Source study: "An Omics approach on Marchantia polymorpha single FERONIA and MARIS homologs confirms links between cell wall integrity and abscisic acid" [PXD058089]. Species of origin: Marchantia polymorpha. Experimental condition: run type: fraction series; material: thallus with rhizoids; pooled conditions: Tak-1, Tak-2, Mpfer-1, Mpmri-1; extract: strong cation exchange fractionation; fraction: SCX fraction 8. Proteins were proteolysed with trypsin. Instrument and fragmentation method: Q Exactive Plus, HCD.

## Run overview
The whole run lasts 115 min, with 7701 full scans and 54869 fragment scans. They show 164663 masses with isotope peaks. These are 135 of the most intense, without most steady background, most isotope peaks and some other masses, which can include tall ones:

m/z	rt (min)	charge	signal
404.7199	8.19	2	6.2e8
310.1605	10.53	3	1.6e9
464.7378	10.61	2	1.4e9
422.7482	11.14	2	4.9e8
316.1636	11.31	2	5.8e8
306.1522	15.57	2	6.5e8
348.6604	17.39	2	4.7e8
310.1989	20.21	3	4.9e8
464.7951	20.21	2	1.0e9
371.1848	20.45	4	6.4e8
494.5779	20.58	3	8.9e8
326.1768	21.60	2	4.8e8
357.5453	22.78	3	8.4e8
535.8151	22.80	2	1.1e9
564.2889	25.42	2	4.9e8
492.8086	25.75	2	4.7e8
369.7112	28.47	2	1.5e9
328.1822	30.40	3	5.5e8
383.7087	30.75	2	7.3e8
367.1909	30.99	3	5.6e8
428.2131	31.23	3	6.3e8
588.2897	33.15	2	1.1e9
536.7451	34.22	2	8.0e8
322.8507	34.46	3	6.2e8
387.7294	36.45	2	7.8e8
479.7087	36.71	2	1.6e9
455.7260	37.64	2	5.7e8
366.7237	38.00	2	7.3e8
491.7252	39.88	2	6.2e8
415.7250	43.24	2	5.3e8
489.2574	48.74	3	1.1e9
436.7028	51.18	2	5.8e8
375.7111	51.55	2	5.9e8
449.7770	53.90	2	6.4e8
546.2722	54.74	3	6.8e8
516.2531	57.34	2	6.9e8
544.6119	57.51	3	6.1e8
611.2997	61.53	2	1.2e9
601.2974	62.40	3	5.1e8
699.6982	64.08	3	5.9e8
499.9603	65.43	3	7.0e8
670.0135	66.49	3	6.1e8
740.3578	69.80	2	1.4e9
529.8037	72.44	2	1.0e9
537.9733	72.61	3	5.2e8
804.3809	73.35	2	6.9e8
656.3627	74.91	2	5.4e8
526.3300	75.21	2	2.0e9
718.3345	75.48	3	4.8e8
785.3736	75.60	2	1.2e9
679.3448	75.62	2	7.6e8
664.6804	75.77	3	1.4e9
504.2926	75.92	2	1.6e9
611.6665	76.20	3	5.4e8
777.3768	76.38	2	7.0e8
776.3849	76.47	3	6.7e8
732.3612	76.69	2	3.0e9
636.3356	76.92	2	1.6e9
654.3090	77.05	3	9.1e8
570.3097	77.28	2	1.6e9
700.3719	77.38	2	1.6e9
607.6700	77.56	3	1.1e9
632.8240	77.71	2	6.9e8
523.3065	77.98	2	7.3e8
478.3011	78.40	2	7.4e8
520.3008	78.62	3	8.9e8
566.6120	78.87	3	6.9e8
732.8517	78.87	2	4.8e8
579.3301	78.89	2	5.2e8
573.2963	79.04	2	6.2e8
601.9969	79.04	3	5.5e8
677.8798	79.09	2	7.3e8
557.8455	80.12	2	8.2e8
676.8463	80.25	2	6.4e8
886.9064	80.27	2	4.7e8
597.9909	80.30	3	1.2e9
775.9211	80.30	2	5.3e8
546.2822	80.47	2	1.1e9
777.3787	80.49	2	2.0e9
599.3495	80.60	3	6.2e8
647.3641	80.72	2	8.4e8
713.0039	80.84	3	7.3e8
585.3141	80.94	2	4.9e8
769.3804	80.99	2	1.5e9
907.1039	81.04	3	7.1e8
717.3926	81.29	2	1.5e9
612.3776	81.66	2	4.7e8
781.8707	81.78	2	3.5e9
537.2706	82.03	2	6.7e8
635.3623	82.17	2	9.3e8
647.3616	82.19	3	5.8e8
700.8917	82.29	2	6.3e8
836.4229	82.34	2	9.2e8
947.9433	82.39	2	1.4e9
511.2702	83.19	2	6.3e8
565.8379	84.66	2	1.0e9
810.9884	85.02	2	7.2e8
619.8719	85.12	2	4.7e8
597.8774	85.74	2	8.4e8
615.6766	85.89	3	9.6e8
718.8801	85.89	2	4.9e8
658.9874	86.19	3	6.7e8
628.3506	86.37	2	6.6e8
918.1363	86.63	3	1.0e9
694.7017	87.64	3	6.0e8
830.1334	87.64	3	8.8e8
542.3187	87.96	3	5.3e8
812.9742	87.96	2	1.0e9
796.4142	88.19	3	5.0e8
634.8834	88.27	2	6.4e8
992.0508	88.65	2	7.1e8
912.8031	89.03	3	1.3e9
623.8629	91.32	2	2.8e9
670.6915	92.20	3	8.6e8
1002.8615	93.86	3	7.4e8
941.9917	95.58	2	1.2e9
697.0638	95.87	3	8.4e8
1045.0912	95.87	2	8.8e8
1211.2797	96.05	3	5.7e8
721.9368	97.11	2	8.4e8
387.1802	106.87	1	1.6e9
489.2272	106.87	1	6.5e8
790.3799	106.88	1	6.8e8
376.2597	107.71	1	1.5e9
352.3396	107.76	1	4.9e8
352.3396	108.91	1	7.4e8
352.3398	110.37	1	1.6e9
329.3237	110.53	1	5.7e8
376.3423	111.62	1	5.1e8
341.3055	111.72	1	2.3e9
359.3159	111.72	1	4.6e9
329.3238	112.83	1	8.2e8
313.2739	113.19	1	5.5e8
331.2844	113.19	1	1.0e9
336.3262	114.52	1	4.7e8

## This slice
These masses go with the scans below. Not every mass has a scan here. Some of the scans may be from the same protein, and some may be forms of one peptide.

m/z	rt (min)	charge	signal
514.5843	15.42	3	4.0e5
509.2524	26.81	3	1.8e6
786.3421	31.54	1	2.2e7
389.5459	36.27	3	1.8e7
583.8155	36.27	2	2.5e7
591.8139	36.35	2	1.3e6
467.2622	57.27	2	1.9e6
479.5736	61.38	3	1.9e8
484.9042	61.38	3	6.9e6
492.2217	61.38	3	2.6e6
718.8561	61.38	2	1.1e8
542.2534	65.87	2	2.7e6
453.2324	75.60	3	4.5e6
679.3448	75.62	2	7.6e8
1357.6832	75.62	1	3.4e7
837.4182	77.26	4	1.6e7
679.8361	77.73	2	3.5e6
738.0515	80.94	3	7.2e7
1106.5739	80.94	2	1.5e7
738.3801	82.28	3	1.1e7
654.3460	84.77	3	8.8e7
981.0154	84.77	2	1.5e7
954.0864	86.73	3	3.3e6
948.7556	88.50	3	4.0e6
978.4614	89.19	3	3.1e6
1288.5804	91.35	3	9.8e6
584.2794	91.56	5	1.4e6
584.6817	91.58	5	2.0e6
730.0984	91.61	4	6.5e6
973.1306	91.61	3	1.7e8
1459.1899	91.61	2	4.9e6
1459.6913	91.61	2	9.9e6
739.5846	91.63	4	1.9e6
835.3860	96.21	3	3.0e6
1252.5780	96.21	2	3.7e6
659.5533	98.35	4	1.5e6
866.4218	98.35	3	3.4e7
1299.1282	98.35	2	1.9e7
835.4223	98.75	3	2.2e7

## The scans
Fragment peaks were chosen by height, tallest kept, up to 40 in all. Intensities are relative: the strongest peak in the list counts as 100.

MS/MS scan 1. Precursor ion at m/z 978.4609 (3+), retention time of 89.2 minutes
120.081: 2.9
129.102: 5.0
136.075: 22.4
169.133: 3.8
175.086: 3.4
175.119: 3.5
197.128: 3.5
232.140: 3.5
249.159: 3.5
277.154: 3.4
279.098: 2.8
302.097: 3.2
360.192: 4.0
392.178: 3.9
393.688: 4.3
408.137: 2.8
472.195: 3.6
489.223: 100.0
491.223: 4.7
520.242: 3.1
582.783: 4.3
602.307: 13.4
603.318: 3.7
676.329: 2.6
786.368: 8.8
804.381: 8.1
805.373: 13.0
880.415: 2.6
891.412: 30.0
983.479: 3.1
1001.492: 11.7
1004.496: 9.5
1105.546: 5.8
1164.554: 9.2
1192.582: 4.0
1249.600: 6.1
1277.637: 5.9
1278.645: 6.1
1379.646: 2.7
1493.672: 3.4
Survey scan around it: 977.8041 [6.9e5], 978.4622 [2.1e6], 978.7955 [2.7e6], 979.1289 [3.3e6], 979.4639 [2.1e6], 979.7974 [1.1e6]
Annotated peaks:
175.119: y1
232.140: y2
489.223: y4
602.307: y5
804.381: y6
891.412: y7
1004.496: y8
1105.546: y9
1192.582: y10
1249.600: y11
1493.672: y13
676.329: b6
805.373: b7
1001.492: b9
1164.554: b10
582.783: b10^2
1277.637: b11
472.195: y4-NH3
983.479: b9-H2O
169.133: internal PV-CO
197.128: internal PV
249.159: internal YL-CO
277.154: internal YL
279.098: internal YD
302.097: internal DEG
360.192: internal PVY
392.178: internal LYD
408.137: internal YDE
520.242: internal KDFE
120.081: imm. F
136.075: imm. Y
1278.645: b11+i
Interpretation: EGVKDFEPVYLYDEGSTISW[+15.9949]IPC[+57.0215]GR - fairly confident, 90%
From: Phosphoribulokinase (AXG93_4225s1160, A0A176WTE0)

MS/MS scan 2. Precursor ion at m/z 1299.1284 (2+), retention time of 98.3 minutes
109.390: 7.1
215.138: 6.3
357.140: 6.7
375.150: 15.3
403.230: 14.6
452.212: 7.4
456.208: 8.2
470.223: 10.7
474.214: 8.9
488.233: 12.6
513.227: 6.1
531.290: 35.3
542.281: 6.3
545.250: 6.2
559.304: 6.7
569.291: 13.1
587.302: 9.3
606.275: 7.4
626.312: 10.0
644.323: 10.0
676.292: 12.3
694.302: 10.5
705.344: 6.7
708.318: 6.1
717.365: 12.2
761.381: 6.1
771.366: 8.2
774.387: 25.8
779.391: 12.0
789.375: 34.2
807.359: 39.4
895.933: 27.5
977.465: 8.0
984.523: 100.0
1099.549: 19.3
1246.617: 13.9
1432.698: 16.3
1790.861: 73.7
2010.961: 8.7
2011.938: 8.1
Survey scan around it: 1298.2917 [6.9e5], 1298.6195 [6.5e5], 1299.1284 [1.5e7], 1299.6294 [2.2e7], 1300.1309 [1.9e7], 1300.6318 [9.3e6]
Annotated peaks:
403.230: y5
531.290: y7
717.365: y8
774.387: y9
984.523: y11
1099.549: y12
1246.617: y13
1432.698: y14
1790.861: y18
895.933: y18^2
977.465: y19^2
215.138: b2
488.233: b5
587.302: b6
644.323: b7
470.223: b5-H2O
569.291: b6-H2O
626.312: b7-H2O
789.375: b8-H2O
559.304: a6
375.150: internal TGTD
545.250: internal PGGFW
Interpretation: LTGTDVGYPGGFWFDPLGWGAGGAAK - confident, 99%
From: Chlorophyll a-b binding protein, chloroplastic (AXG93_223s1010, A0A176W799)

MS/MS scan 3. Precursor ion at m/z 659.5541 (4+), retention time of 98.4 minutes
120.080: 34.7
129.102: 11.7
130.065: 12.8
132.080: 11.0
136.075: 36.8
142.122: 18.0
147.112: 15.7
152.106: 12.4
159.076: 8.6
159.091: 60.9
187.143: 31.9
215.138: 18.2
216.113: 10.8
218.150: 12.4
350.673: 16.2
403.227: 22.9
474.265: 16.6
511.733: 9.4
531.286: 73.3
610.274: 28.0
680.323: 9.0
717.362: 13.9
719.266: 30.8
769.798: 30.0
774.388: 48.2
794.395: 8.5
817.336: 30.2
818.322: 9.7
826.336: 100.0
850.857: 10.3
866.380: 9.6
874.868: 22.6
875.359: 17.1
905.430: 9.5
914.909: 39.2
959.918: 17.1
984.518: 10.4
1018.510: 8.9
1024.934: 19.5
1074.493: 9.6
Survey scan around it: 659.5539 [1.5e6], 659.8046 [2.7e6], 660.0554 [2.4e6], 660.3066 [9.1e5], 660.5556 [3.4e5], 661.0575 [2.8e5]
Compared with scan 2, this peptide measures about 37.95 Da heavier. Recurring here: that scan's b2, y5, y7, y8, y9 and y11. Moved by the same mass, divided by the ion's charge: that scan's y18^2 to 914.909.
Annotated peaks:
147.112: y1
218.150: y2
403.227: y5
474.265: y6
531.286: y7
717.362: y8
774.388: y9
984.518: y11
866.380: y17^2
914.909: y18^2
1024.934: y20^2
1074.493: y21^2
215.138: b2
129.102: y1-H2O
350.673: y8-NH3^2
187.143: a2
159.076: internal TG
120.080: imm. F
136.075: imm. Y
159.091: imm. W
Interpretation: LTGTDVGYPGGFWFDPLGWGAGGAAK + a calcium ion in place of two protons (+37.947 Da) (site open) - fairly confident, 90%
From: Chlorophyll a-b binding protein, chloroplastic (AXG93_223s1010, A0A176W799)

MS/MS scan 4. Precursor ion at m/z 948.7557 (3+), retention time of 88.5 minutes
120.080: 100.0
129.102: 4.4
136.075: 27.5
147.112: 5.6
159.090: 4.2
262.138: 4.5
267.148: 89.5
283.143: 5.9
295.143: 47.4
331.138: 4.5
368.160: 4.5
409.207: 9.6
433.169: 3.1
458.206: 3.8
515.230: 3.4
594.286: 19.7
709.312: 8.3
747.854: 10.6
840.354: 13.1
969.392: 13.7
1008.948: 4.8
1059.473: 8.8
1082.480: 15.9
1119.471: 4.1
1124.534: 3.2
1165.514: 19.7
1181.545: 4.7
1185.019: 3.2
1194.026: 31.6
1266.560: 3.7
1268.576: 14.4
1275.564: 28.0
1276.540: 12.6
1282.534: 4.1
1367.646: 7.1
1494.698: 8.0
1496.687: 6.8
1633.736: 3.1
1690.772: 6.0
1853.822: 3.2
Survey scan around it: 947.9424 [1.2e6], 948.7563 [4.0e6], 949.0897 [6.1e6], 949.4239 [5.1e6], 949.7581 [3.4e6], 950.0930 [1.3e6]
Annotated peaks:
147.112: y1
262.138: y2
409.207: y3
594.286: y5
709.312: y6
840.354: y7
969.392: y8
1082.480: y9
1181.545: y10
1268.576: y11
1367.646: y12
1496.687: y13
1633.736: y14
1690.772: y15
1853.822: y16
1008.948: y17^2
1059.473: y18^2
1165.514: y20^2
1194.026: y21^2
1275.564: y22^2
295.143: b2
458.206: b3
515.230: b4
129.102: y1-H2O
1185.019: y21-H2O^2
1266.560: y22-H2O^2
267.148: a2
368.160: internal FYG
433.169: internal YGPD
120.080: imm. F
136.075: imm. Y
Interpretation: FFYGPDTYYGHEVSVLEMDGQFDK - confident, 99%
From: Phosphoribulokinase (AXG93_4225s1160, A0A176WTE0)

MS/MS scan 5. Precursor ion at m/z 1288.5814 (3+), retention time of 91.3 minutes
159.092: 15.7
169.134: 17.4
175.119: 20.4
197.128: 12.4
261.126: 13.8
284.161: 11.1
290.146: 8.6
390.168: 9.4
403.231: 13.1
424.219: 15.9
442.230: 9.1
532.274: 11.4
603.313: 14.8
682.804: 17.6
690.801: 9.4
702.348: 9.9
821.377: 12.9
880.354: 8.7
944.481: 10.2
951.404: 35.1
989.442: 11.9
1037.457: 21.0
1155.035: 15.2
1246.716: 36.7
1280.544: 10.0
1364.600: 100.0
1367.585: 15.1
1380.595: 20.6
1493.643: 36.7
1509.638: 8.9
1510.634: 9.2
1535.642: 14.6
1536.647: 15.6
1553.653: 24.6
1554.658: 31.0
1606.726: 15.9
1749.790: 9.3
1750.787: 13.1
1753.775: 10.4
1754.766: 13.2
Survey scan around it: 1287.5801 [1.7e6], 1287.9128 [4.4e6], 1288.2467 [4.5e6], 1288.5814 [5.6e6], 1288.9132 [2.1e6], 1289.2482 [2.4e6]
Annotated peaks: nothing assigned
Interpretation: no peptide assigned

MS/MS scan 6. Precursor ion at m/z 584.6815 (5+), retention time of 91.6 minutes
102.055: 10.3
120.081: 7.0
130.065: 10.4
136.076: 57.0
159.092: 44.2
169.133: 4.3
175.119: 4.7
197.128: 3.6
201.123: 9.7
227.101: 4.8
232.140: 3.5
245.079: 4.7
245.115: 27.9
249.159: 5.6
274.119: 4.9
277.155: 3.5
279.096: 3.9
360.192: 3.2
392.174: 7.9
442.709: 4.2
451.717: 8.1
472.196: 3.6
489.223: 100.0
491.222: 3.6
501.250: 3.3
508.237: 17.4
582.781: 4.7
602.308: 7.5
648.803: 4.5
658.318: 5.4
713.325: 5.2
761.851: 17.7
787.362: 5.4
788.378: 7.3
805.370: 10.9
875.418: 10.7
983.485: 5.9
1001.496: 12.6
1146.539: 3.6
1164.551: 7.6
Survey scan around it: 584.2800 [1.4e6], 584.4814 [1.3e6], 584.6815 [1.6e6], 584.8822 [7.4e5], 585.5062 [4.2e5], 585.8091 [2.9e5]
Annotated peaks:
175.119: y1
232.140: y2
392.174: y3
489.223: y4
245.115: y4^2
602.308: y5
875.418: y7
805.370: b7
451.717: b8^2
1001.496: b9
501.250: b9^2
1164.551: b10
582.781: b10^2
472.196: y4-NH3
658.318: b6-H2O
787.362: b7-H2O
442.709: b8-H2O^2
983.485: b9-H2O
1146.539: b10-H2O
102.055: a1
169.133: internal PV-CO
197.128: internal PV
201.123: internal IS
227.101: internal EP
245.079: internal DE
249.159: internal YL-CO
274.119: internal SW
277.155: internal YL
279.096: internal YD
360.192: internal PVY
120.081: imm. F
136.076: imm. Y
159.092: imm. W
Interpretation: EGVKDFEPVYLYDEGSTISWIPC[+57.0215]GR picked at isotope +2 - fairly confident, 90%
From: Phosphoribulokinase (AXG93_4225s1160, A0A176WTE0)

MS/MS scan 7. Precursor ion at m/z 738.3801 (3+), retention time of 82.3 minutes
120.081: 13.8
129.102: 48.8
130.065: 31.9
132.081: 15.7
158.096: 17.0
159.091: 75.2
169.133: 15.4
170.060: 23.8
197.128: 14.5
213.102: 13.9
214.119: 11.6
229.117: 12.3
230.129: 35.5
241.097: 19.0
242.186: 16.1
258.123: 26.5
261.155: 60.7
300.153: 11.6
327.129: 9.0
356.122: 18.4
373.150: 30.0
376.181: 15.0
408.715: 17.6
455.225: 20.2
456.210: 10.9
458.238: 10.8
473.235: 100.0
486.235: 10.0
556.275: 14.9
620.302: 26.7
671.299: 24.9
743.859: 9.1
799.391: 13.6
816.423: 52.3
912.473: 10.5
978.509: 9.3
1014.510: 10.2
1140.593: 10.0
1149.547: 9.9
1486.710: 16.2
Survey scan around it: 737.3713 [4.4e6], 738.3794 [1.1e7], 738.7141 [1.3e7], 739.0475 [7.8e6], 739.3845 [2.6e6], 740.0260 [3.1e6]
Annotated peaks:
261.155: y2
376.181: y3
473.235: y4
620.302: y5
816.423: y7
408.715: y7^2
1486.710: y14
743.859: y14^2
978.509: y18^2
258.123: b2
373.150: b3
486.235: b4
129.102: y1-H2O
455.225: y4-H2O
456.210: y4-NH3
799.391: y7-NH3
912.473: y17-NH3^2
230.129: a2
458.238: a4
169.133: internal PV-CO
197.128: internal PV
214.119: internal VN
229.117: internal DI
242.186: internal LK
300.153: internal ADI
327.129: internal PN[+0.9840]N
556.275: internal PVFPN[+0.9840]
120.081: imm. F
159.091: imm. W
Interpretation: WADILKPGSVNTDPVFPN[+0.9840]NK - fairly confident, 85% / WADILKPGSVNTDPVFPNN[+0.9840]K - doubtful, 5%
The site of the modification is ambiguous.
From: Chlorophyll a-b binding protein, chloroplastic (AXG93_223s1010, A0A176W799)

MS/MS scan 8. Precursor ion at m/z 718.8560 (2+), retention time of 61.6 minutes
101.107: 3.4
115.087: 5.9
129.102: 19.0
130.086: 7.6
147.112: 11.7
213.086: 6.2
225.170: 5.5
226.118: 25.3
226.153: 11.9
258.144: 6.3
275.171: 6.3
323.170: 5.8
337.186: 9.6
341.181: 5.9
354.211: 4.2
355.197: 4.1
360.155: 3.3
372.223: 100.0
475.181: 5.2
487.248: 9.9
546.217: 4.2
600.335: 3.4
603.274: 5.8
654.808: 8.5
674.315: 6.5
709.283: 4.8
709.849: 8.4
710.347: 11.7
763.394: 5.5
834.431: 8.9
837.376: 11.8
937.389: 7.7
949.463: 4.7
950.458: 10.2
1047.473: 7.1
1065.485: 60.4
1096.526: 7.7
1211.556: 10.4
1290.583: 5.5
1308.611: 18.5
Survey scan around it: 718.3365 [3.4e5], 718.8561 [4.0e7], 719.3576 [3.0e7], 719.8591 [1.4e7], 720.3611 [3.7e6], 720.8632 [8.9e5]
Annotated peaks:
147.112: y1
275.171: y2
372.223: y3
487.248: y4
600.335: y5
763.394: y6
834.431: y7
949.463: y8
1096.526: y9
1211.556: y10
1308.611: y11
654.808: y11^2
226.153: b2
341.181: b3
603.274: b5
674.315: b6
837.376: b7
950.458: b8
1065.485: b9
1290.583: b11
129.102: y1-H2O
130.086: y1-NH3
258.144: y2-NH3
354.211: y3-H2O
355.197: y3-NH3
323.170: b3-H2O
1047.473: b9-H2O
101.107: a1
709.849: precursor-H2O^2
710.347: precursor-NH3^2
213.086: internal PD
226.118: internal PQ
360.155: internal PDF
475.181: internal PDFD
546.217: internal PDFDA
709.283: internal PDFDAY
Interpretation: KPDFDAYIDPQK - confident, 99%
From: Phosphoribulokinase (AXG93_4225s1160, A0A176WTE0)

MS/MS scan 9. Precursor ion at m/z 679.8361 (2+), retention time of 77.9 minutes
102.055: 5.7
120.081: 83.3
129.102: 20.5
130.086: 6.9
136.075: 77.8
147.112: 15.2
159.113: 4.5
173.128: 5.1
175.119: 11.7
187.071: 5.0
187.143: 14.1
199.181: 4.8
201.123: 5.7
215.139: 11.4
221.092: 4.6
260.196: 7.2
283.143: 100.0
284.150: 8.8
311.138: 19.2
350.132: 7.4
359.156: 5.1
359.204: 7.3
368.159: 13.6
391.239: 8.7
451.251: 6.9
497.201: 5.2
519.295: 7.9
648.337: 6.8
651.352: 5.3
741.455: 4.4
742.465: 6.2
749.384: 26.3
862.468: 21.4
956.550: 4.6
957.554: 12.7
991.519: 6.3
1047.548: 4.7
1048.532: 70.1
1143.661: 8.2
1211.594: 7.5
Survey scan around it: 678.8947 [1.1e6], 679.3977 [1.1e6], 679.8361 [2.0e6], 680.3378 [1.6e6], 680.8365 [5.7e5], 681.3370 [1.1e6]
Annotated peaks:
147.112: y1
260.196: y2
391.239: y3
519.295: y4
648.337: y5
749.384: y6
862.468: y7
991.519: y8
1048.532: y9
1211.594: y10
311.138: b2
368.159: b3
497.201: b4
129.102: y1-H2O
130.086: y1-NH3
283.143: a2
187.071: internal GE
187.143: internal IT-CO
215.139: internal IT
221.092: internal YG
350.132: internal YGE
359.156: internal TQ[+0.9840]Q
102.055: imm. E
120.081: imm. F
136.075: imm. Y
Interpretation: FYGEITQ[+0.9840]QMLK - fairly confident, 95%
From: Phosphoribulokinase (AXG93_4225s1160, A0A176WTE0)

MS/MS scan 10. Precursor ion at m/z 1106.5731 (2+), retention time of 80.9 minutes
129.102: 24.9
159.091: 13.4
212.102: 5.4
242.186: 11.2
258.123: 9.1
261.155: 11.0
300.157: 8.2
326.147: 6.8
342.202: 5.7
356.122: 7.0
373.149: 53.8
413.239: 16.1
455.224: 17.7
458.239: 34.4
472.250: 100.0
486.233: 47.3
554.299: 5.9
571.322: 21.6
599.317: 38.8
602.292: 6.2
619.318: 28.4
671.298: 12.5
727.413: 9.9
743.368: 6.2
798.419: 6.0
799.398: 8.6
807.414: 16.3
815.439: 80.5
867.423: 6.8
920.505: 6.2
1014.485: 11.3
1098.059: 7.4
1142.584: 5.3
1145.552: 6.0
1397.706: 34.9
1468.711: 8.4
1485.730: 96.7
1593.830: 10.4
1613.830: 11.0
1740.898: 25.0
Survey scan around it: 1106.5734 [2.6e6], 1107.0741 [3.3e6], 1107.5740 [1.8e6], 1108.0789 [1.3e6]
Against scan 7, the neutral mass is about 0.99 Da lighter. Recurring here: that scan's b2, b3, b4 and y2. Moved by the same mass, divided by the ion's charge: scan 7's y4 to 472.250, y5 to 619.318, y7 to 815.439, y14 to 1485.730, y14^2 to 743.368.
Annotated peaks:
261.155: y2
472.250: y4
619.318: y5
815.439: y7
1145.552: y10
1485.730: y14
743.368: y14^2
1613.830: y15
807.414: y15^2
920.505: y17^2
258.123: b2
373.149: b3
486.233: b4
599.317: b5
727.413: b6
1397.706: b13
1593.830: b15
1740.898: b16
129.102: y1-H2O
455.224: y4-NH3
602.292: y5-NH3
798.419: y7-NH3
1014.485: y9-NH3
1468.711: y14-NH3
458.239: a4
571.322: a5
1098.059: precursor-NH3^2
212.102: internal PN
242.186: internal LK
300.157: internal ADI
326.147: internal PNN
342.202: internal DIL
413.239: internal ADIL
159.091: imm. W
Interpretation: WADILKPGSVNTDPVFPNNK - confident, 99%
From: Chlorophyll a-b binding protein, chloroplastic (AXG93_223s1010, A0A176W799)

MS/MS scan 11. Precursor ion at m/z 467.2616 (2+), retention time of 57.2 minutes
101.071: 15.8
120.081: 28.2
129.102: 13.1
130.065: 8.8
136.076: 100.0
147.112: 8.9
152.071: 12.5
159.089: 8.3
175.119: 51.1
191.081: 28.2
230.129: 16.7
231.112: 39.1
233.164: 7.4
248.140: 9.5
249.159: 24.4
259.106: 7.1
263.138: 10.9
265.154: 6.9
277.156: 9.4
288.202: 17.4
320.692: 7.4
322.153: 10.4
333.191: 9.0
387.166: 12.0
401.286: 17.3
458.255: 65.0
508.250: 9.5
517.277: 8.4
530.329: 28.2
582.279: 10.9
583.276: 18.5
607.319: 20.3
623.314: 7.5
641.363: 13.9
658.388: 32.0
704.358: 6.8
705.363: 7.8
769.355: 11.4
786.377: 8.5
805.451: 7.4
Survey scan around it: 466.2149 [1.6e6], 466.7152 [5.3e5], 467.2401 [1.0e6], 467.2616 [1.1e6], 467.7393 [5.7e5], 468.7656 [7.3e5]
Annotated peaks:
175.119: y1
288.202: y2
401.286: y3
530.329: y4
658.388: y5
805.451: y6
641.363: y5-NH3
320.692: y5-H2O^2
259.106: b2-NH3
387.166: b3-NH3
101.071: a1
248.140: a2
458.255: precursor-H2O^2
120.081: imm. F
Interpretation: QFQELLR - confident, 99%
From: Essential protein Yae1 N-terminal domain-containing protein (AXG93_2175s1600, A0A176W8T1)

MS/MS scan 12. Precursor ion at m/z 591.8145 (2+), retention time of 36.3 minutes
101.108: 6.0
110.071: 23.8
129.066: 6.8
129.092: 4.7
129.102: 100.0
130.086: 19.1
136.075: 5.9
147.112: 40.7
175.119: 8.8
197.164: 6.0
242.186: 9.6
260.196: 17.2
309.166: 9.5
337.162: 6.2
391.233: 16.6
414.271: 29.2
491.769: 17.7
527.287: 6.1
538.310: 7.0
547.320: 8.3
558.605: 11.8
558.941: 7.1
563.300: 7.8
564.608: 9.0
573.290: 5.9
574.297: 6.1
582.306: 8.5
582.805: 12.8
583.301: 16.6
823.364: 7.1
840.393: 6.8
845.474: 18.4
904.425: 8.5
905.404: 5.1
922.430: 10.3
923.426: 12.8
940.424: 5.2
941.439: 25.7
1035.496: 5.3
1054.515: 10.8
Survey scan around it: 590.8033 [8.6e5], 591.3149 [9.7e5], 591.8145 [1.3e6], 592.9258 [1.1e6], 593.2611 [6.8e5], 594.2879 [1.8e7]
Annotated peaks: nothing assigned
Interpretation: not identified

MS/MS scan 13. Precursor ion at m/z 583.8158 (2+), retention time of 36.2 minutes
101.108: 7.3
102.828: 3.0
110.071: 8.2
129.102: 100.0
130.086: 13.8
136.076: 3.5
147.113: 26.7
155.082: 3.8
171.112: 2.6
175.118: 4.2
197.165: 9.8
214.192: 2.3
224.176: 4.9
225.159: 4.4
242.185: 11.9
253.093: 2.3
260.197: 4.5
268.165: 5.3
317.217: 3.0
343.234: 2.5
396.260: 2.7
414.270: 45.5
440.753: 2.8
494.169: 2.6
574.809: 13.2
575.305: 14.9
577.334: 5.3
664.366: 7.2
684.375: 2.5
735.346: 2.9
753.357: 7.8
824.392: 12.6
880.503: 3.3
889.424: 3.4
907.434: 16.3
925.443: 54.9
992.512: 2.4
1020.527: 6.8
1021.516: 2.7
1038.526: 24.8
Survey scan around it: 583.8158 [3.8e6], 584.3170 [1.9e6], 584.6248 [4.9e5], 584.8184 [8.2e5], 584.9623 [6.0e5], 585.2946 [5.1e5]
Annotated peaks:
147.113: y1
260.197: y2
317.217: y3
414.270: y4
577.334: y5
664.366: y6
824.392: y7
925.443: y8
1038.526: y9
242.185: b2
343.234: b3
753.357: b6
907.434: b8
129.102: y1-H2O
130.086: y1-NH3
396.260: y4-H2O
224.176: b2-H2O
225.159: b2-NH3
735.346: b6-H2O
889.424: b8-H2O
101.108: a1
214.192: a2
574.809: precursor-H2O^2
575.305: precursor-NH3^2
155.082: internal PG
171.112: internal GI
268.165: internal PGI
136.076: imm. Y
Interpretation: KLTC[+57.0215]SYPGIK - confident, 99%
From: Phosphoribulokinase (AXG93_4225s1160, A0A176WTE0)

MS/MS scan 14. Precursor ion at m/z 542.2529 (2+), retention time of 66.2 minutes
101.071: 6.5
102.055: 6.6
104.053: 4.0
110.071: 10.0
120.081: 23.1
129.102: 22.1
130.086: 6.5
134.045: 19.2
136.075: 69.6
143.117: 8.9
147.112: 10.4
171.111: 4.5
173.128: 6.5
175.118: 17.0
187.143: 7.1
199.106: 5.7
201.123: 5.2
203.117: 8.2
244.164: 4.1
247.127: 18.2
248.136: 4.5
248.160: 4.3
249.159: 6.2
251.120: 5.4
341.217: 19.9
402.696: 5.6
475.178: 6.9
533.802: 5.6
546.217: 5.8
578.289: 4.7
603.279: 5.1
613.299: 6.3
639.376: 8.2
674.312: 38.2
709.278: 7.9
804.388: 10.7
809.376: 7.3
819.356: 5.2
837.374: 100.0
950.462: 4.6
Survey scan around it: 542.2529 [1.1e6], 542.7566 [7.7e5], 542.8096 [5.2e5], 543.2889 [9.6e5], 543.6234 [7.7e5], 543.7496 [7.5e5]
Against scan 8, the neutral mass is about 353.21 Da lighter. Shared peaks include scan 8's b5, b6, b7 and b8. Moved by the same mass: that scan's y4 to 134.045 (y1 here), y5 to 247.127 (y2 here).
Annotated peaks:
134.045: y1
247.127: y2
603.279: b5
674.312: b6
837.374: b7
950.462: b8
819.356: b7-H2O
809.376: a7
475.178: internal PDFD
546.217: internal PDFDA
709.278: internal PDFDAY
120.081: imm. F
136.075: imm. Y
Interpretation: KPDFDAYID - confident, 98%
From: Phosphoribulokinase (AXG93_4225s1160, A0A176WTE0)

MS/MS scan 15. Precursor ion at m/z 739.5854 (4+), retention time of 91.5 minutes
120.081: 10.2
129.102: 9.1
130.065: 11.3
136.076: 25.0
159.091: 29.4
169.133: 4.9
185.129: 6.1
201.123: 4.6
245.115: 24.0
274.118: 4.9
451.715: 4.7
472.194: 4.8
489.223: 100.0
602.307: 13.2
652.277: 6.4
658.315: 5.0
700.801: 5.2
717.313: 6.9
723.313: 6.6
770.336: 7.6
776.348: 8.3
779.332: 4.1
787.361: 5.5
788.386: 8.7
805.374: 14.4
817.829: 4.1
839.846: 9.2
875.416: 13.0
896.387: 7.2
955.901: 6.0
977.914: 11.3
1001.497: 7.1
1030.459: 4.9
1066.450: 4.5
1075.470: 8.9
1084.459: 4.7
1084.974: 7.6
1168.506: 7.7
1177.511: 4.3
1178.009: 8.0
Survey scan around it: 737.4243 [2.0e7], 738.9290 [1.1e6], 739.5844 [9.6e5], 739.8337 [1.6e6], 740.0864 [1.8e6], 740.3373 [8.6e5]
Annotated peaks:
489.223: y4
245.115: y4^2
602.307: y5
788.386: y6
875.416: y7
700.801: y12^2
839.846: y14^2
896.387: y15^2
977.914: y16^2
805.374: b7
451.715: b8^2
1001.497: b9
1177.511: b20^2
472.194: y4-NH3
658.315: b6-H2O
787.361: b7-H2O
1075.470: b19-H2O^2
1168.506: b20-H2O^2
201.123: internal IS
274.118: internal SW
120.081: imm. F
136.076: imm. Y
159.091: imm. W
1178.009: b20^2+i
Interpretation: EGVKDFEPVYLYDEGSTISWIPC[+57.0215]GR with a calcium ion in place of two protons (+37.947 Da) (unlocalised) - tentative, 40%
From: Phosphoribulokinase (AXG93_4225s1160, A0A176WTE0), if the peptide is right

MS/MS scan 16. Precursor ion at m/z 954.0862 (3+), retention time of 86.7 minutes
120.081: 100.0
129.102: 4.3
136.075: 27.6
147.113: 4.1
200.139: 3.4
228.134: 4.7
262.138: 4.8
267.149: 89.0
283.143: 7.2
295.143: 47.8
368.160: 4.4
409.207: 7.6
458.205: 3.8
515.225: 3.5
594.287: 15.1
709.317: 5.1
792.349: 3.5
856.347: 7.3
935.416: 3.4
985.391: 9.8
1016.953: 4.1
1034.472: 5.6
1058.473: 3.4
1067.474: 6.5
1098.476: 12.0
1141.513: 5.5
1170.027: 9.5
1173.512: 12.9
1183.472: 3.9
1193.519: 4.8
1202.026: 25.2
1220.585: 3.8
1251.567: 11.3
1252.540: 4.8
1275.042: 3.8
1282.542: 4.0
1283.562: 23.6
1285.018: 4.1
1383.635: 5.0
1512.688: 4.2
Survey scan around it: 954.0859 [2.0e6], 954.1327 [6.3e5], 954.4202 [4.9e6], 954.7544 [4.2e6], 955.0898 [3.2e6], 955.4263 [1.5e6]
Against scan 4, this peptide measures about 15.99 Da heavier. Recurring here: that scan's b2, b3, b4, y1, y2, y3, y5 and y6. Shifted by that mass: scan 4's y7 to 856.347, y8 to 985.391, y9 to 1098.476, y12 to 1383.635, y13 to 1512.688.
Annotated peaks:
147.113: y1
262.138: y2
409.207: y3
594.287: y5
709.317: y6
856.347: y7
985.391: y8
1098.476: y9
1383.635: y12
1512.688: y13
935.416: y16^2
1016.953: y17^2
1067.474: y18^2
1173.512: y20^2
1202.026: y21^2
1283.562: y22^2
295.143: b2
458.205: b3
515.225: b4
129.102: y1-H2O
792.349: y7-CH4SO
1034.472: y9-CH4SO
1220.585: y11-CH4SO
1058.473: y18-H2O^2
1141.513: y20-CH4SO^2
1170.027: y21-CH4SO^2
1193.519: y21-NH3^2
1275.042: y22-NH3^2
267.149: a2
368.160: internal FYG
120.081: imm. F
136.075: imm. Y
Interpretation: FFYGPDTYYGHEVSVLEM[+15.9949]DGQFDK - confident, 99%
From: Phosphoribulokinase (AXG93_4225s1160, A0A176WTE0)

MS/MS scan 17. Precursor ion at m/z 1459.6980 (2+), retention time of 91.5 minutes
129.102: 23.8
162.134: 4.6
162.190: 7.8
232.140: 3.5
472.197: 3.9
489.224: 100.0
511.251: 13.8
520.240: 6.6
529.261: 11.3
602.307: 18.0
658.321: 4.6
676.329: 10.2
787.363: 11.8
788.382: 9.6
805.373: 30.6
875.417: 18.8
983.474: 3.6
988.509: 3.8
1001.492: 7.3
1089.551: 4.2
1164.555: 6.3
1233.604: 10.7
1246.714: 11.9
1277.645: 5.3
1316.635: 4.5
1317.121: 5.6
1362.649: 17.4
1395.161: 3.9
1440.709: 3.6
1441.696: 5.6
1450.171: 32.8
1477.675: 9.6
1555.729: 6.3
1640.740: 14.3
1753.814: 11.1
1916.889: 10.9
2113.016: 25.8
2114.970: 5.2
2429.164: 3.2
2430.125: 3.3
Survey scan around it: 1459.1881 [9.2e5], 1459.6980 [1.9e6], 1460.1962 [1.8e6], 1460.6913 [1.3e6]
Annotated peaks:
232.140: y2
489.224: y4
602.307: y5
788.382: y6
875.417: y7
988.509: y8
1089.551: y9
1233.604: y11
1362.649: y12
1477.675: y13
1640.740: y14
1753.814: y15
1916.889: y16
2113.016: y18
1316.635: y22^2
529.261: b5
676.329: b6
805.373: b7
1001.492: b9
1164.555: b10
1277.645: b11
1440.709: b12
1555.729: b13
2429.164: b21
472.197: y4-NH3
511.251: b5-H2O
658.321: b6-H2O
787.363: b7-H2O
983.474: b9-H2O
1450.171: precursor-H2O^2
520.240: internal KDFE
Interpretation: EGVKDFEPVYLYDEGSTISWIPC[+57.0215]GR picked at isotope +1 - confident, 99%
From: Phosphoribulokinase (AXG93_4225s1160, A0A176WTE0)

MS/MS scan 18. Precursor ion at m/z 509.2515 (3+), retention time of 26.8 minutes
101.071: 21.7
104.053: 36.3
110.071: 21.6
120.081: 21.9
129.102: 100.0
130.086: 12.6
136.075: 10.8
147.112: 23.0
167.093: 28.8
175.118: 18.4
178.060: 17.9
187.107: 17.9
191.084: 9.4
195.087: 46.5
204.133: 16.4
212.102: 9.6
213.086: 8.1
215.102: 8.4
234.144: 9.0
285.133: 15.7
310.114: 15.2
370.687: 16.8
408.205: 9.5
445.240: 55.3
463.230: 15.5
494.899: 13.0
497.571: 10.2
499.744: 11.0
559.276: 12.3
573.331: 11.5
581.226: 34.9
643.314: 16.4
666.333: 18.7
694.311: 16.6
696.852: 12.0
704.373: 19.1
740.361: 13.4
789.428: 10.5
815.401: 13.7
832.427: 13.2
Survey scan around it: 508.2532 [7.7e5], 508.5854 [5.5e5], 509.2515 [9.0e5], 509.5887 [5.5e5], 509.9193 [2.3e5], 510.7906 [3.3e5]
Annotated peaks:
147.112: y1
234.144: y2
445.240: y4
573.331: y5
704.373: y6
832.427: y7
559.276: y10^2
666.333: y12^2
195.087: b2
310.114: b3
581.226: b6
694.311: b7
129.102: y1-H2O
130.086: y1-NH3
815.401: y7-NH3
408.205: y7-NH3^2
167.093: a2
187.107: internal DV-CO
212.102: internal PN
215.102: internal DV
101.071: imm. Q
104.053: imm. M
110.071: imm. H
Interpretation: GHDVDGIQMKPNSK - confident, 99%
From: Pectate lyase (AXG93_4012s1250, A0A176VJU7)

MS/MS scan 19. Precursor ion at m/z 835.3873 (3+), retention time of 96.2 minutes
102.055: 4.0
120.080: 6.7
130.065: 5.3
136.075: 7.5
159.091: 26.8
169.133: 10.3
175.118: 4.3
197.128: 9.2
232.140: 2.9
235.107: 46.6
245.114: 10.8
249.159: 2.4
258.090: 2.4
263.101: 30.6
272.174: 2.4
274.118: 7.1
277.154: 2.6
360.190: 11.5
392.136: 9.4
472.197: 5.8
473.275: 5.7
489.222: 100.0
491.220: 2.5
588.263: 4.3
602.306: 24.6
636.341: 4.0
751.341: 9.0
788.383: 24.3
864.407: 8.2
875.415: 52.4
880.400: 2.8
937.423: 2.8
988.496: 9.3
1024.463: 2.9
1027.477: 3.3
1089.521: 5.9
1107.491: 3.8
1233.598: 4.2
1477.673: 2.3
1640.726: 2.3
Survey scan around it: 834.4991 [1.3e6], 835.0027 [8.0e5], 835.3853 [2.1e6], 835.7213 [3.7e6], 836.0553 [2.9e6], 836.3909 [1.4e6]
Compared with scan 1, this peptide measures about 429.22 Da lighter. The peaks in common include scan 1's y1, y2, y4 and y5.
Annotated peaks:
175.118: y1
232.140: y2
489.222: y4
245.114: y4^2
602.306: y5
788.383: y6
875.415: y7
988.496: y8
1233.598: y11
1477.673: y13
1640.726: y14
263.101: b2
588.263: b5
864.407: b7
1027.477: b8
472.197: y4-NH3
235.107: a2
169.133: internal PV-CO
197.128: internal PV
249.159: internal YL-CO
258.090: internal PC[+57.0215]
274.118: internal SW
277.154: internal YL
360.190: internal PVY
473.275: internal PVYL
636.341: internal PVYLY
102.055: imm. E
120.080: imm. F
136.075: imm. Y
159.091: imm. W
Interpretation: DFEPVYLYDEGSTISWIPC[+57.0215]GR - confident, 99%
From: Phosphoribulokinase (AXG93_4225s1160, A0A176WTE0)

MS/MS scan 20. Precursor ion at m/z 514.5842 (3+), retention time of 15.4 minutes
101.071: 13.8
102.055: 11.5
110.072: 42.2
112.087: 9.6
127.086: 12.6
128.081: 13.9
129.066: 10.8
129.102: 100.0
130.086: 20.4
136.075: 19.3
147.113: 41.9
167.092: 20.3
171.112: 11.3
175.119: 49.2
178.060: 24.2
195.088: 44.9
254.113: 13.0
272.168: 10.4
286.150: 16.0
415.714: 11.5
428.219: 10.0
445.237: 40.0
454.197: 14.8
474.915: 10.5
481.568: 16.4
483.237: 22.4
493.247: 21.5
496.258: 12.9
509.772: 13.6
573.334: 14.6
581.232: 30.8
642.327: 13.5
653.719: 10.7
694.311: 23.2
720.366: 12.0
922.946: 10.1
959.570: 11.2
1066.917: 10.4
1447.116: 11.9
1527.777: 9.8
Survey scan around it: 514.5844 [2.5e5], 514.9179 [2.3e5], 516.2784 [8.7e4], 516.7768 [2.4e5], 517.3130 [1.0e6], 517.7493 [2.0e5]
Against scan 18, this peptide measures about 16.00 Da heavier. Recurring here: that scan's b2, b6, b7, y1, y4 and y5. Moved by the same mass: scan 18's y6 to 720.366.
Annotated peaks:
147.113: y1
445.237: y4
573.334: y5
720.366: y6
509.772: y9^2
195.088: b2
581.232: b6
694.311: b7
129.102: y1-H2O
130.086: y1-NH3
428.219: y4-NH3
415.714: y7-H2O^2
167.092: a2
493.247: precursor-CH4SO^3
101.071: imm. Q
110.072: imm. H
Interpretation: GHDVDGIQM[+15.9949]KPNSK - confident, 99%
From: Pectate lyase (AXG93_4012s1250, A0A176VJU7)

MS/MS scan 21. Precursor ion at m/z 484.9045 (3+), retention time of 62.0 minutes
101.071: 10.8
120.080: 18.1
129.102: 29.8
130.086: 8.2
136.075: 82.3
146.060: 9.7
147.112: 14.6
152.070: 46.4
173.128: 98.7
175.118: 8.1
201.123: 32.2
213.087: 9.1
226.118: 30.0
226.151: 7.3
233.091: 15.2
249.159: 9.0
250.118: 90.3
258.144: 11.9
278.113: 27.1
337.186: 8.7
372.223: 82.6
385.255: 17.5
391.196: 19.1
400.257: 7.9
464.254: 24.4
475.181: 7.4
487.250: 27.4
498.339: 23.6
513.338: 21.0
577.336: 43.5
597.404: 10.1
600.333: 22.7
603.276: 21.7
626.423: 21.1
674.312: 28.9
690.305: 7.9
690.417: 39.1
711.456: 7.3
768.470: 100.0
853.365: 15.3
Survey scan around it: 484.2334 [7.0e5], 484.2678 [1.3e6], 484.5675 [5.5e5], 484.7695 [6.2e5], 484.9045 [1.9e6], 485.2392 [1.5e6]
Annotated peaks: nothing assigned
Interpretation: no peptide assigned

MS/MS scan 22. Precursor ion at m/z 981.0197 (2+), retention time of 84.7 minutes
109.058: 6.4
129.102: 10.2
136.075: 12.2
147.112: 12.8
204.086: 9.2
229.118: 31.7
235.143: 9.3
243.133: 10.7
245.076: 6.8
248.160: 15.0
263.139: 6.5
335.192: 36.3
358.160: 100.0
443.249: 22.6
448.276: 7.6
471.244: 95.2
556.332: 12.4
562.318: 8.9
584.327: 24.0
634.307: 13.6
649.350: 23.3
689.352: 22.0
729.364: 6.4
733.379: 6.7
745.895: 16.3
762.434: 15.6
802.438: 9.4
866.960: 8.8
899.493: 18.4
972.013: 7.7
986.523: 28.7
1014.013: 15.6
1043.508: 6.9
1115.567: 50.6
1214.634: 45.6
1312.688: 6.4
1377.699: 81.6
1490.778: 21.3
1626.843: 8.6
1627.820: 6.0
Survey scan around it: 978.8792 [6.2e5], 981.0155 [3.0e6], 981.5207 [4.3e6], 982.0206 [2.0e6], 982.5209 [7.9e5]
Annotated peaks:
147.112: y1
248.160: y2
335.192: y3
448.276: y4
562.318: y5
649.350: y6
762.434: y7
899.493: y8
986.523: y9
1115.567: y10
1214.634: y11
1377.699: y12
689.352: y12^2
1490.778: y13
745.895: y13^2
802.438: y14^2
866.960: y15^2
229.118: b2
358.160: b3
471.244: b4
584.327: b5
1626.843: b14
129.102: y1-H2O
443.249: a4
556.332: a5
972.013: precursor-H2O^2
235.143: internal YV-CO
243.133: internal EL
245.076: internal DE
263.139: internal YV
136.075: imm. Y
Interpretation: LDELIYVESHLSNISTK - confident, 99%
From: Phosphoribulokinase (AXG93_4225s1160, A0A176WTE0)

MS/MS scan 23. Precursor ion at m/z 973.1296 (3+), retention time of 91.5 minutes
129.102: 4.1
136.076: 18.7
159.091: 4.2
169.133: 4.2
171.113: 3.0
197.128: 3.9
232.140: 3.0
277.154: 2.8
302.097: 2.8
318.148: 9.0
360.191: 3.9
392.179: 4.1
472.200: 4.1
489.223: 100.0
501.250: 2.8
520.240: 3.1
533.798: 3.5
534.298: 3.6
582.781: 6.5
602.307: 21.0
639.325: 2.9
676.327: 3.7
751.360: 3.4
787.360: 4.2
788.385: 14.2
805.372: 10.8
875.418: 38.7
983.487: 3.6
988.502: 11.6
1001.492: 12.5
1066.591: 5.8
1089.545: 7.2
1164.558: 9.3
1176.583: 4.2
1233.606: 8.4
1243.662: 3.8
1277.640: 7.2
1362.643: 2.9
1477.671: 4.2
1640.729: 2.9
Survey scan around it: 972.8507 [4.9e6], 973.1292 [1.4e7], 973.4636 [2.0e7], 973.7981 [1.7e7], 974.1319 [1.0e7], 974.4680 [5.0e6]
Against scan 1, this peptide measures about 15.99 Da lighter. Shared peaks include scan 1's b7, b9, b10, b10^2, b11, y2, y4 and y5. Moved by the same mass: that scan's y6 to 788.385, y7 to 875.418, y8 to 988.502, y9 to 1089.545, y10 to 1176.583.
Annotated peaks:
232.140: y2
489.223: y4
602.307: y5
788.385: y6
875.418: y7
988.502: y8
1089.545: y9
1176.583: y10
1233.606: y11
1362.643: y12
1477.671: y13
1640.729: y14
676.327: b6
805.372: b7
1001.492: b9
501.250: b9^2
1164.558: b10
582.781: b10^2
1277.640: b11
639.325: b11^2
472.200: y4-NH3
787.360: b7-H2O
983.487: b9-H2O
169.133: internal PV-CO
197.128: internal PV
277.154: internal YL
302.097: internal DEG
360.191: internal PVY
392.179: internal LYD
520.240: internal KDFE
751.360: internal PVYLYD
136.076: imm. Y
159.091: imm. W
Interpretation: EGVKDFEPVYLYDEGSTISWIPC[+57.0215]GR - confident, 99%
From: Phosphoribulokinase (AXG93_4225s1160, A0A176WTE0)

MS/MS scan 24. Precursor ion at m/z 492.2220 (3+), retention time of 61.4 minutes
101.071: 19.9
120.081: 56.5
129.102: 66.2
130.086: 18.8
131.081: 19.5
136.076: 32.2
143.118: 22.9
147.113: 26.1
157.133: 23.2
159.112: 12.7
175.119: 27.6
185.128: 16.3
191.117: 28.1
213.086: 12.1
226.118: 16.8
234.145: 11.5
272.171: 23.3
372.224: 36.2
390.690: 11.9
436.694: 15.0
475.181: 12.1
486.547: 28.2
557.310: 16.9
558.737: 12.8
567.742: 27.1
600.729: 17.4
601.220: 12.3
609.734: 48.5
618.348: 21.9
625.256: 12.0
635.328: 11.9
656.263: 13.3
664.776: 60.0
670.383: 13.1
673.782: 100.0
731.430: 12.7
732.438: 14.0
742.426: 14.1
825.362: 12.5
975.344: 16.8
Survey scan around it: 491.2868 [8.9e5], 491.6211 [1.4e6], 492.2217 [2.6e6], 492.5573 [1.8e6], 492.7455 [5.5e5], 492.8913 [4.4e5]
Annotated peaks:
147.113: y1
372.224: y3
567.742: y9^2
625.256: y10^2
673.782: y11^2
664.776: b11^2
129.102: y1-H2O
130.086: y1-NH3
558.737: y9-H2O^2
656.263: b11-NH3^2
486.547: precursor-NH3^3
213.086: internal PD
226.118: internal PQ
101.071: imm. Q
120.081: imm. F
136.076: imm. Y
Interpretation: KPDFDAYIDPQK plus a calcium ion in place of two protons (+37.947 Da), site not determined - tentative, 40%
From: Phosphoribulokinase (AXG93_4225s1160, A0A176WTE0), if the peptide is right

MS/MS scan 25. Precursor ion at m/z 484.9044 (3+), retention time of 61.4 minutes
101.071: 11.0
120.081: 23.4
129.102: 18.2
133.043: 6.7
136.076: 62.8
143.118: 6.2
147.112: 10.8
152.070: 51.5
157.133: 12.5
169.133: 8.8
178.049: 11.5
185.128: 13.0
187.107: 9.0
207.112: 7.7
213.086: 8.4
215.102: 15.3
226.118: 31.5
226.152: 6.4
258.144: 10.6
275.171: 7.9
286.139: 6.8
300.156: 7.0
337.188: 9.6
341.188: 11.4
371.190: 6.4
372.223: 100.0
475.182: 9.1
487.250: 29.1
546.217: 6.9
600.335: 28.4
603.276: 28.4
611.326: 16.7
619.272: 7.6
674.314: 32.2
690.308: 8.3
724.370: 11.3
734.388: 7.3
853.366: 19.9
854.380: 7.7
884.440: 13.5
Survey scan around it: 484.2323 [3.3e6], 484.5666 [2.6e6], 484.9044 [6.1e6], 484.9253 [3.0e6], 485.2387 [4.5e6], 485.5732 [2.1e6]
Annotated peaks: nothing assigned
Interpretation: unassigned

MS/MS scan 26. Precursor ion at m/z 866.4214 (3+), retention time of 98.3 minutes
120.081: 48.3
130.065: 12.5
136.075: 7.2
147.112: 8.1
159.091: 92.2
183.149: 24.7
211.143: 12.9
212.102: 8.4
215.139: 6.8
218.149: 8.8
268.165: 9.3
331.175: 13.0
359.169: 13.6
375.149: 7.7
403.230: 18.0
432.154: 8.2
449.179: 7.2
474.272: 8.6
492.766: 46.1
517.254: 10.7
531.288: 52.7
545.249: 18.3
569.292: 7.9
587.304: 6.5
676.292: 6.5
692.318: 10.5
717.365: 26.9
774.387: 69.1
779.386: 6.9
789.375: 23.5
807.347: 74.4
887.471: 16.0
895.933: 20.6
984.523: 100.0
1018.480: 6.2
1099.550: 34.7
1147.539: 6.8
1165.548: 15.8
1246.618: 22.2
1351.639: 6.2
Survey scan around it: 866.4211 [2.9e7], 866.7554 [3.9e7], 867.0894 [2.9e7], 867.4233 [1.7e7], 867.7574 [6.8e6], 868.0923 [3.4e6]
Same neutral mass as scan 2, at another charge and at about the same time. Shared peaks include scan 2's y5, y7, y8, y9, y11, y12, y13 and y18^2.
Annotated peaks:
147.112: y1
218.149: y2
403.230: y5
531.288: y7
717.365: y8
774.387: y9
887.471: y10
984.523: y11
492.766: y11^2
1099.550: y12
1246.618: y13
895.933: y18^2
215.139: b2
587.304: b6
1018.480: b11
1165.548: b12
1351.639: b13
569.292: b6-H2O
789.375: b8-H2O
1147.539: b12-H2O
183.149: internal PL-CO
211.143: internal PL
212.102: internal PGG
268.165: internal PLG
359.169: internal PGGF
375.149: internal TGTD
449.179: internal WFD
545.249: internal PGGFW
692.318: internal PGGFWF
120.081: imm. F
136.075: imm. Y
159.091: imm. W
Interpretation: LTGTDVGYPGGFWFDPLGWGAGGAAK - confident, 99%
From: Chlorophyll a-b binding protein, chloroplastic (AXG93_223s1010, A0A176W799)

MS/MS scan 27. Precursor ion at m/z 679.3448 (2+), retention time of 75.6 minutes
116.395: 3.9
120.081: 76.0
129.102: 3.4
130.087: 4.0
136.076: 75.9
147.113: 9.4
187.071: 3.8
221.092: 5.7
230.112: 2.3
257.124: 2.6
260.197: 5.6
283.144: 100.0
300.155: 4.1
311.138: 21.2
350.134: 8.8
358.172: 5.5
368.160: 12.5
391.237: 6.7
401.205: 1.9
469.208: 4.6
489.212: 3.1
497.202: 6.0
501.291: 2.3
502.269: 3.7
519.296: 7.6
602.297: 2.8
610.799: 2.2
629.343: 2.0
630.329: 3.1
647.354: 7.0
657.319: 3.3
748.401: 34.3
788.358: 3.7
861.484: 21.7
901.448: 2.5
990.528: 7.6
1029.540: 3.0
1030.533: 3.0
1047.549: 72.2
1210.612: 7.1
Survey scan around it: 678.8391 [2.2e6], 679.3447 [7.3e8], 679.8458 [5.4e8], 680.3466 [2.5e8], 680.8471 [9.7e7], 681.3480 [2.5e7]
Compared with scan 9, the neutral mass is about 0.98 Da lighter. Shared peaks include that scan's b2, b3, b4, y1, y2, y3 and y4. Moved by the same mass: scan 9's y5 to 647.354, y6 to 748.401, y7 to 861.484, y8 to 990.528, y9 to 1047.549.
Annotated peaks:
147.113: y1
260.197: y2
391.237: y3
519.296: y4
647.354: y5
748.401: y6
861.484: y7
990.528: y8
1047.549: y9
1210.612: y10
311.138: b2
368.160: b3
497.202: b4
129.102: y1-H2O
130.087: y1-NH3
502.269: y4-NH3
630.329: y5-NH3
1029.540: y9-H2O
283.144: a2
469.208: a4
187.071: internal GE
221.092: internal YG
230.112: internal TQ
257.124: internal QQ
300.155: internal GEI
350.134: internal YGE
358.172: internal TQQ
401.205: internal GEIT
489.212: internal TQQM
120.081: imm. F
136.076: imm. Y
Interpretation: FYGEITQQMLK - confident, 99%
From: Phosphoribulokinase (AXG93_4225s1160, A0A176WTE0)

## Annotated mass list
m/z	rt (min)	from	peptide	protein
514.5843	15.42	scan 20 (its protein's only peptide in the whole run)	GHDVDGIQM[+15.9949]KPNSK	Pectate lyase (A0A176VJU7) (rests on one peptide)
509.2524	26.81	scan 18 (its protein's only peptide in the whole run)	GHDVDGIQMKPNSK	Pectate lyase (A0A176VJU7) (rests on one peptide)
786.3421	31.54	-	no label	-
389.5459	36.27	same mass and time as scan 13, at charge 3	KLTC[+57.0215]SYPGIK	Phosphoribulokinase (A0A176WTE0)
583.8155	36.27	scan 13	KLTC[+57.0215]SYPGIK	Phosphoribulokinase (A0A176WTE0)
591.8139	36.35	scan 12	no label	-
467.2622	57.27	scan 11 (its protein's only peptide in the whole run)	QFQELLR	Essential protein Yae1 N-terminal domain-containing protein (A0A176W8T1) (rests on one peptide)
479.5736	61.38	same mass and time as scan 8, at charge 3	KPDFDAYIDPQK	Phosphoribulokinase (A0A176WTE0)
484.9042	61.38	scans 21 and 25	no label	-
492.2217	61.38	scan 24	KPDFDAYIDPQK with a calcium ion in place of two protons (+37.947 Da) (unlocalised) (only a guess)	Phosphoribulokinase (A0A176WTE0), if the peptide is right
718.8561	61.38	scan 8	KPDFDAYIDPQK	Phosphoribulokinase (A0A176WTE0)
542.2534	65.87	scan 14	KPDFDAYID	Phosphoribulokinase (A0A176WTE0)
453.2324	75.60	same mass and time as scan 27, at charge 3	FYGEITQQMLK	Phosphoribulokinase (A0A176WTE0)
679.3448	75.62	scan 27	FYGEITQQMLK	Phosphoribulokinase (A0A176WTE0)
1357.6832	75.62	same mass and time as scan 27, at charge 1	FYGEITQQMLK	Phosphoribulokinase (A0A176WTE0)
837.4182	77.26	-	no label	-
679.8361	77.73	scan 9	FYGEITQ[+0.9840]QMLK	Phosphoribulokinase (A0A176WTE0)
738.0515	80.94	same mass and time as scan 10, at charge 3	WADILKPGSVNTDPVFPNNK	Chlorophyll a-b binding protein, chloroplastic (A0A176W799)
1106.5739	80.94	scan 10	WADILKPGSVNTDPVFPNNK	Chlorophyll a-b binding protein, chloroplastic (A0A176W799)
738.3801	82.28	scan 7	WADILKPGSVNTDPVFPN[+0.9840]NK (site uncertain)	Chlorophyll a-b binding protein, chloroplastic (A0A176W799)
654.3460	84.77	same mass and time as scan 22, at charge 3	LDELIYVESHLSNISTK	Phosphoribulokinase (A0A176WTE0)
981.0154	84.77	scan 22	LDELIYVESHLSNISTK	Phosphoribulokinase (A0A176WTE0)
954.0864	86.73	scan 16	FFYGPDTYYGHEVSVLEM[+15.9949]DGQFDK	Phosphoribulokinase (A0A176WTE0)
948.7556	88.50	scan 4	FFYGPDTYYGHEVSVLEMDGQFDK	Phosphoribulokinase (A0A176WTE0)
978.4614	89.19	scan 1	EGVKDFEPVYLYDEGSTISW[+15.9949]IPC[+57.0215]GR	Phosphoribulokinase (A0A176WTE0)
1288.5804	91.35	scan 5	no label	-
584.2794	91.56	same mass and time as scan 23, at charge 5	EGVKDFEPVYLYDEGSTISWIPC[+57.0215]GR	Phosphoribulokinase (A0A176WTE0)
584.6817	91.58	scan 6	EGVKDFEPVYLYDEGSTISWIPC[+57.0215]GR picked at isotope +2	Phosphoribulokinase (A0A176WTE0)
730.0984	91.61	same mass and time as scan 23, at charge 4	EGVKDFEPVYLYDEGSTISWIPC[+57.0215]GR	Phosphoribulokinase (A0A176WTE0)
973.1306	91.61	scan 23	EGVKDFEPVYLYDEGSTISWIPC[+57.0215]GR	Phosphoribulokinase (A0A176WTE0)
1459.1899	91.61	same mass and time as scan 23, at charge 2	EGVKDFEPVYLYDEGSTISWIPC[+57.0215]GR	Phosphoribulokinase (A0A176WTE0)
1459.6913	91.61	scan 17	EGVKDFEPVYLYDEGSTISWIPC[+57.0215]GR picked at isotope +1	Phosphoribulokinase (A0A176WTE0)
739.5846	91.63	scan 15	EGVKDFEPVYLYDEGSTISWIPC[+57.0215]GR with a calcium ion in place of two protons (+37.947 Da); the site is not settled (only a guess)	Phosphoribulokinase (A0A176WTE0), if the peptide is right
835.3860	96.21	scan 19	DFEPVYLYDEGSTISWIPC[+57.0215]GR	Phosphoribulokinase (A0A176WTE0)
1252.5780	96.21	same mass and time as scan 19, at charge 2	DFEPVYLYDEGSTISWIPC[+57.0215]GR	Phosphoribulokinase (A0A176WTE0)
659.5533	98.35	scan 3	LTGTDVGYPGGFWFDPLGWGAGGAAK with a calcium ion in place of two protons (+37.947 Da); the site is not settled	Chlorophyll a-b binding protein, chloroplastic (A0A176W799)
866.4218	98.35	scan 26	LTGTDVGYPGGFWFDPLGWGAGGAAK	Chlorophyll a-b binding protein, chloroplastic (A0A176W799)
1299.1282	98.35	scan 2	LTGTDVGYPGGFWFDPLGWGAGGAAK	Chlorophyll a-b binding protein, chloroplastic (A0A176W799)
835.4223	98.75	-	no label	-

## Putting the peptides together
- Scans 1, 4, 6, 8, 9, 13, 14, 16, 17, 19, 22, 23 and 27: 8 peptides of Phosphoribulokinase (AXG93_4225s1160, A0A176WTE0). These scans cover residues 266-277 and 309-395 of its 437 residues. Scans 15 and 24 may belong here too.
- Scans 2, 3, 7, 10 and 26: 2 peptides of Chlorophyll a-b binding protein, chloroplastic (AXG93_223s1010, A0A176W799). These scans cover residues 165-210 of its 313 residues.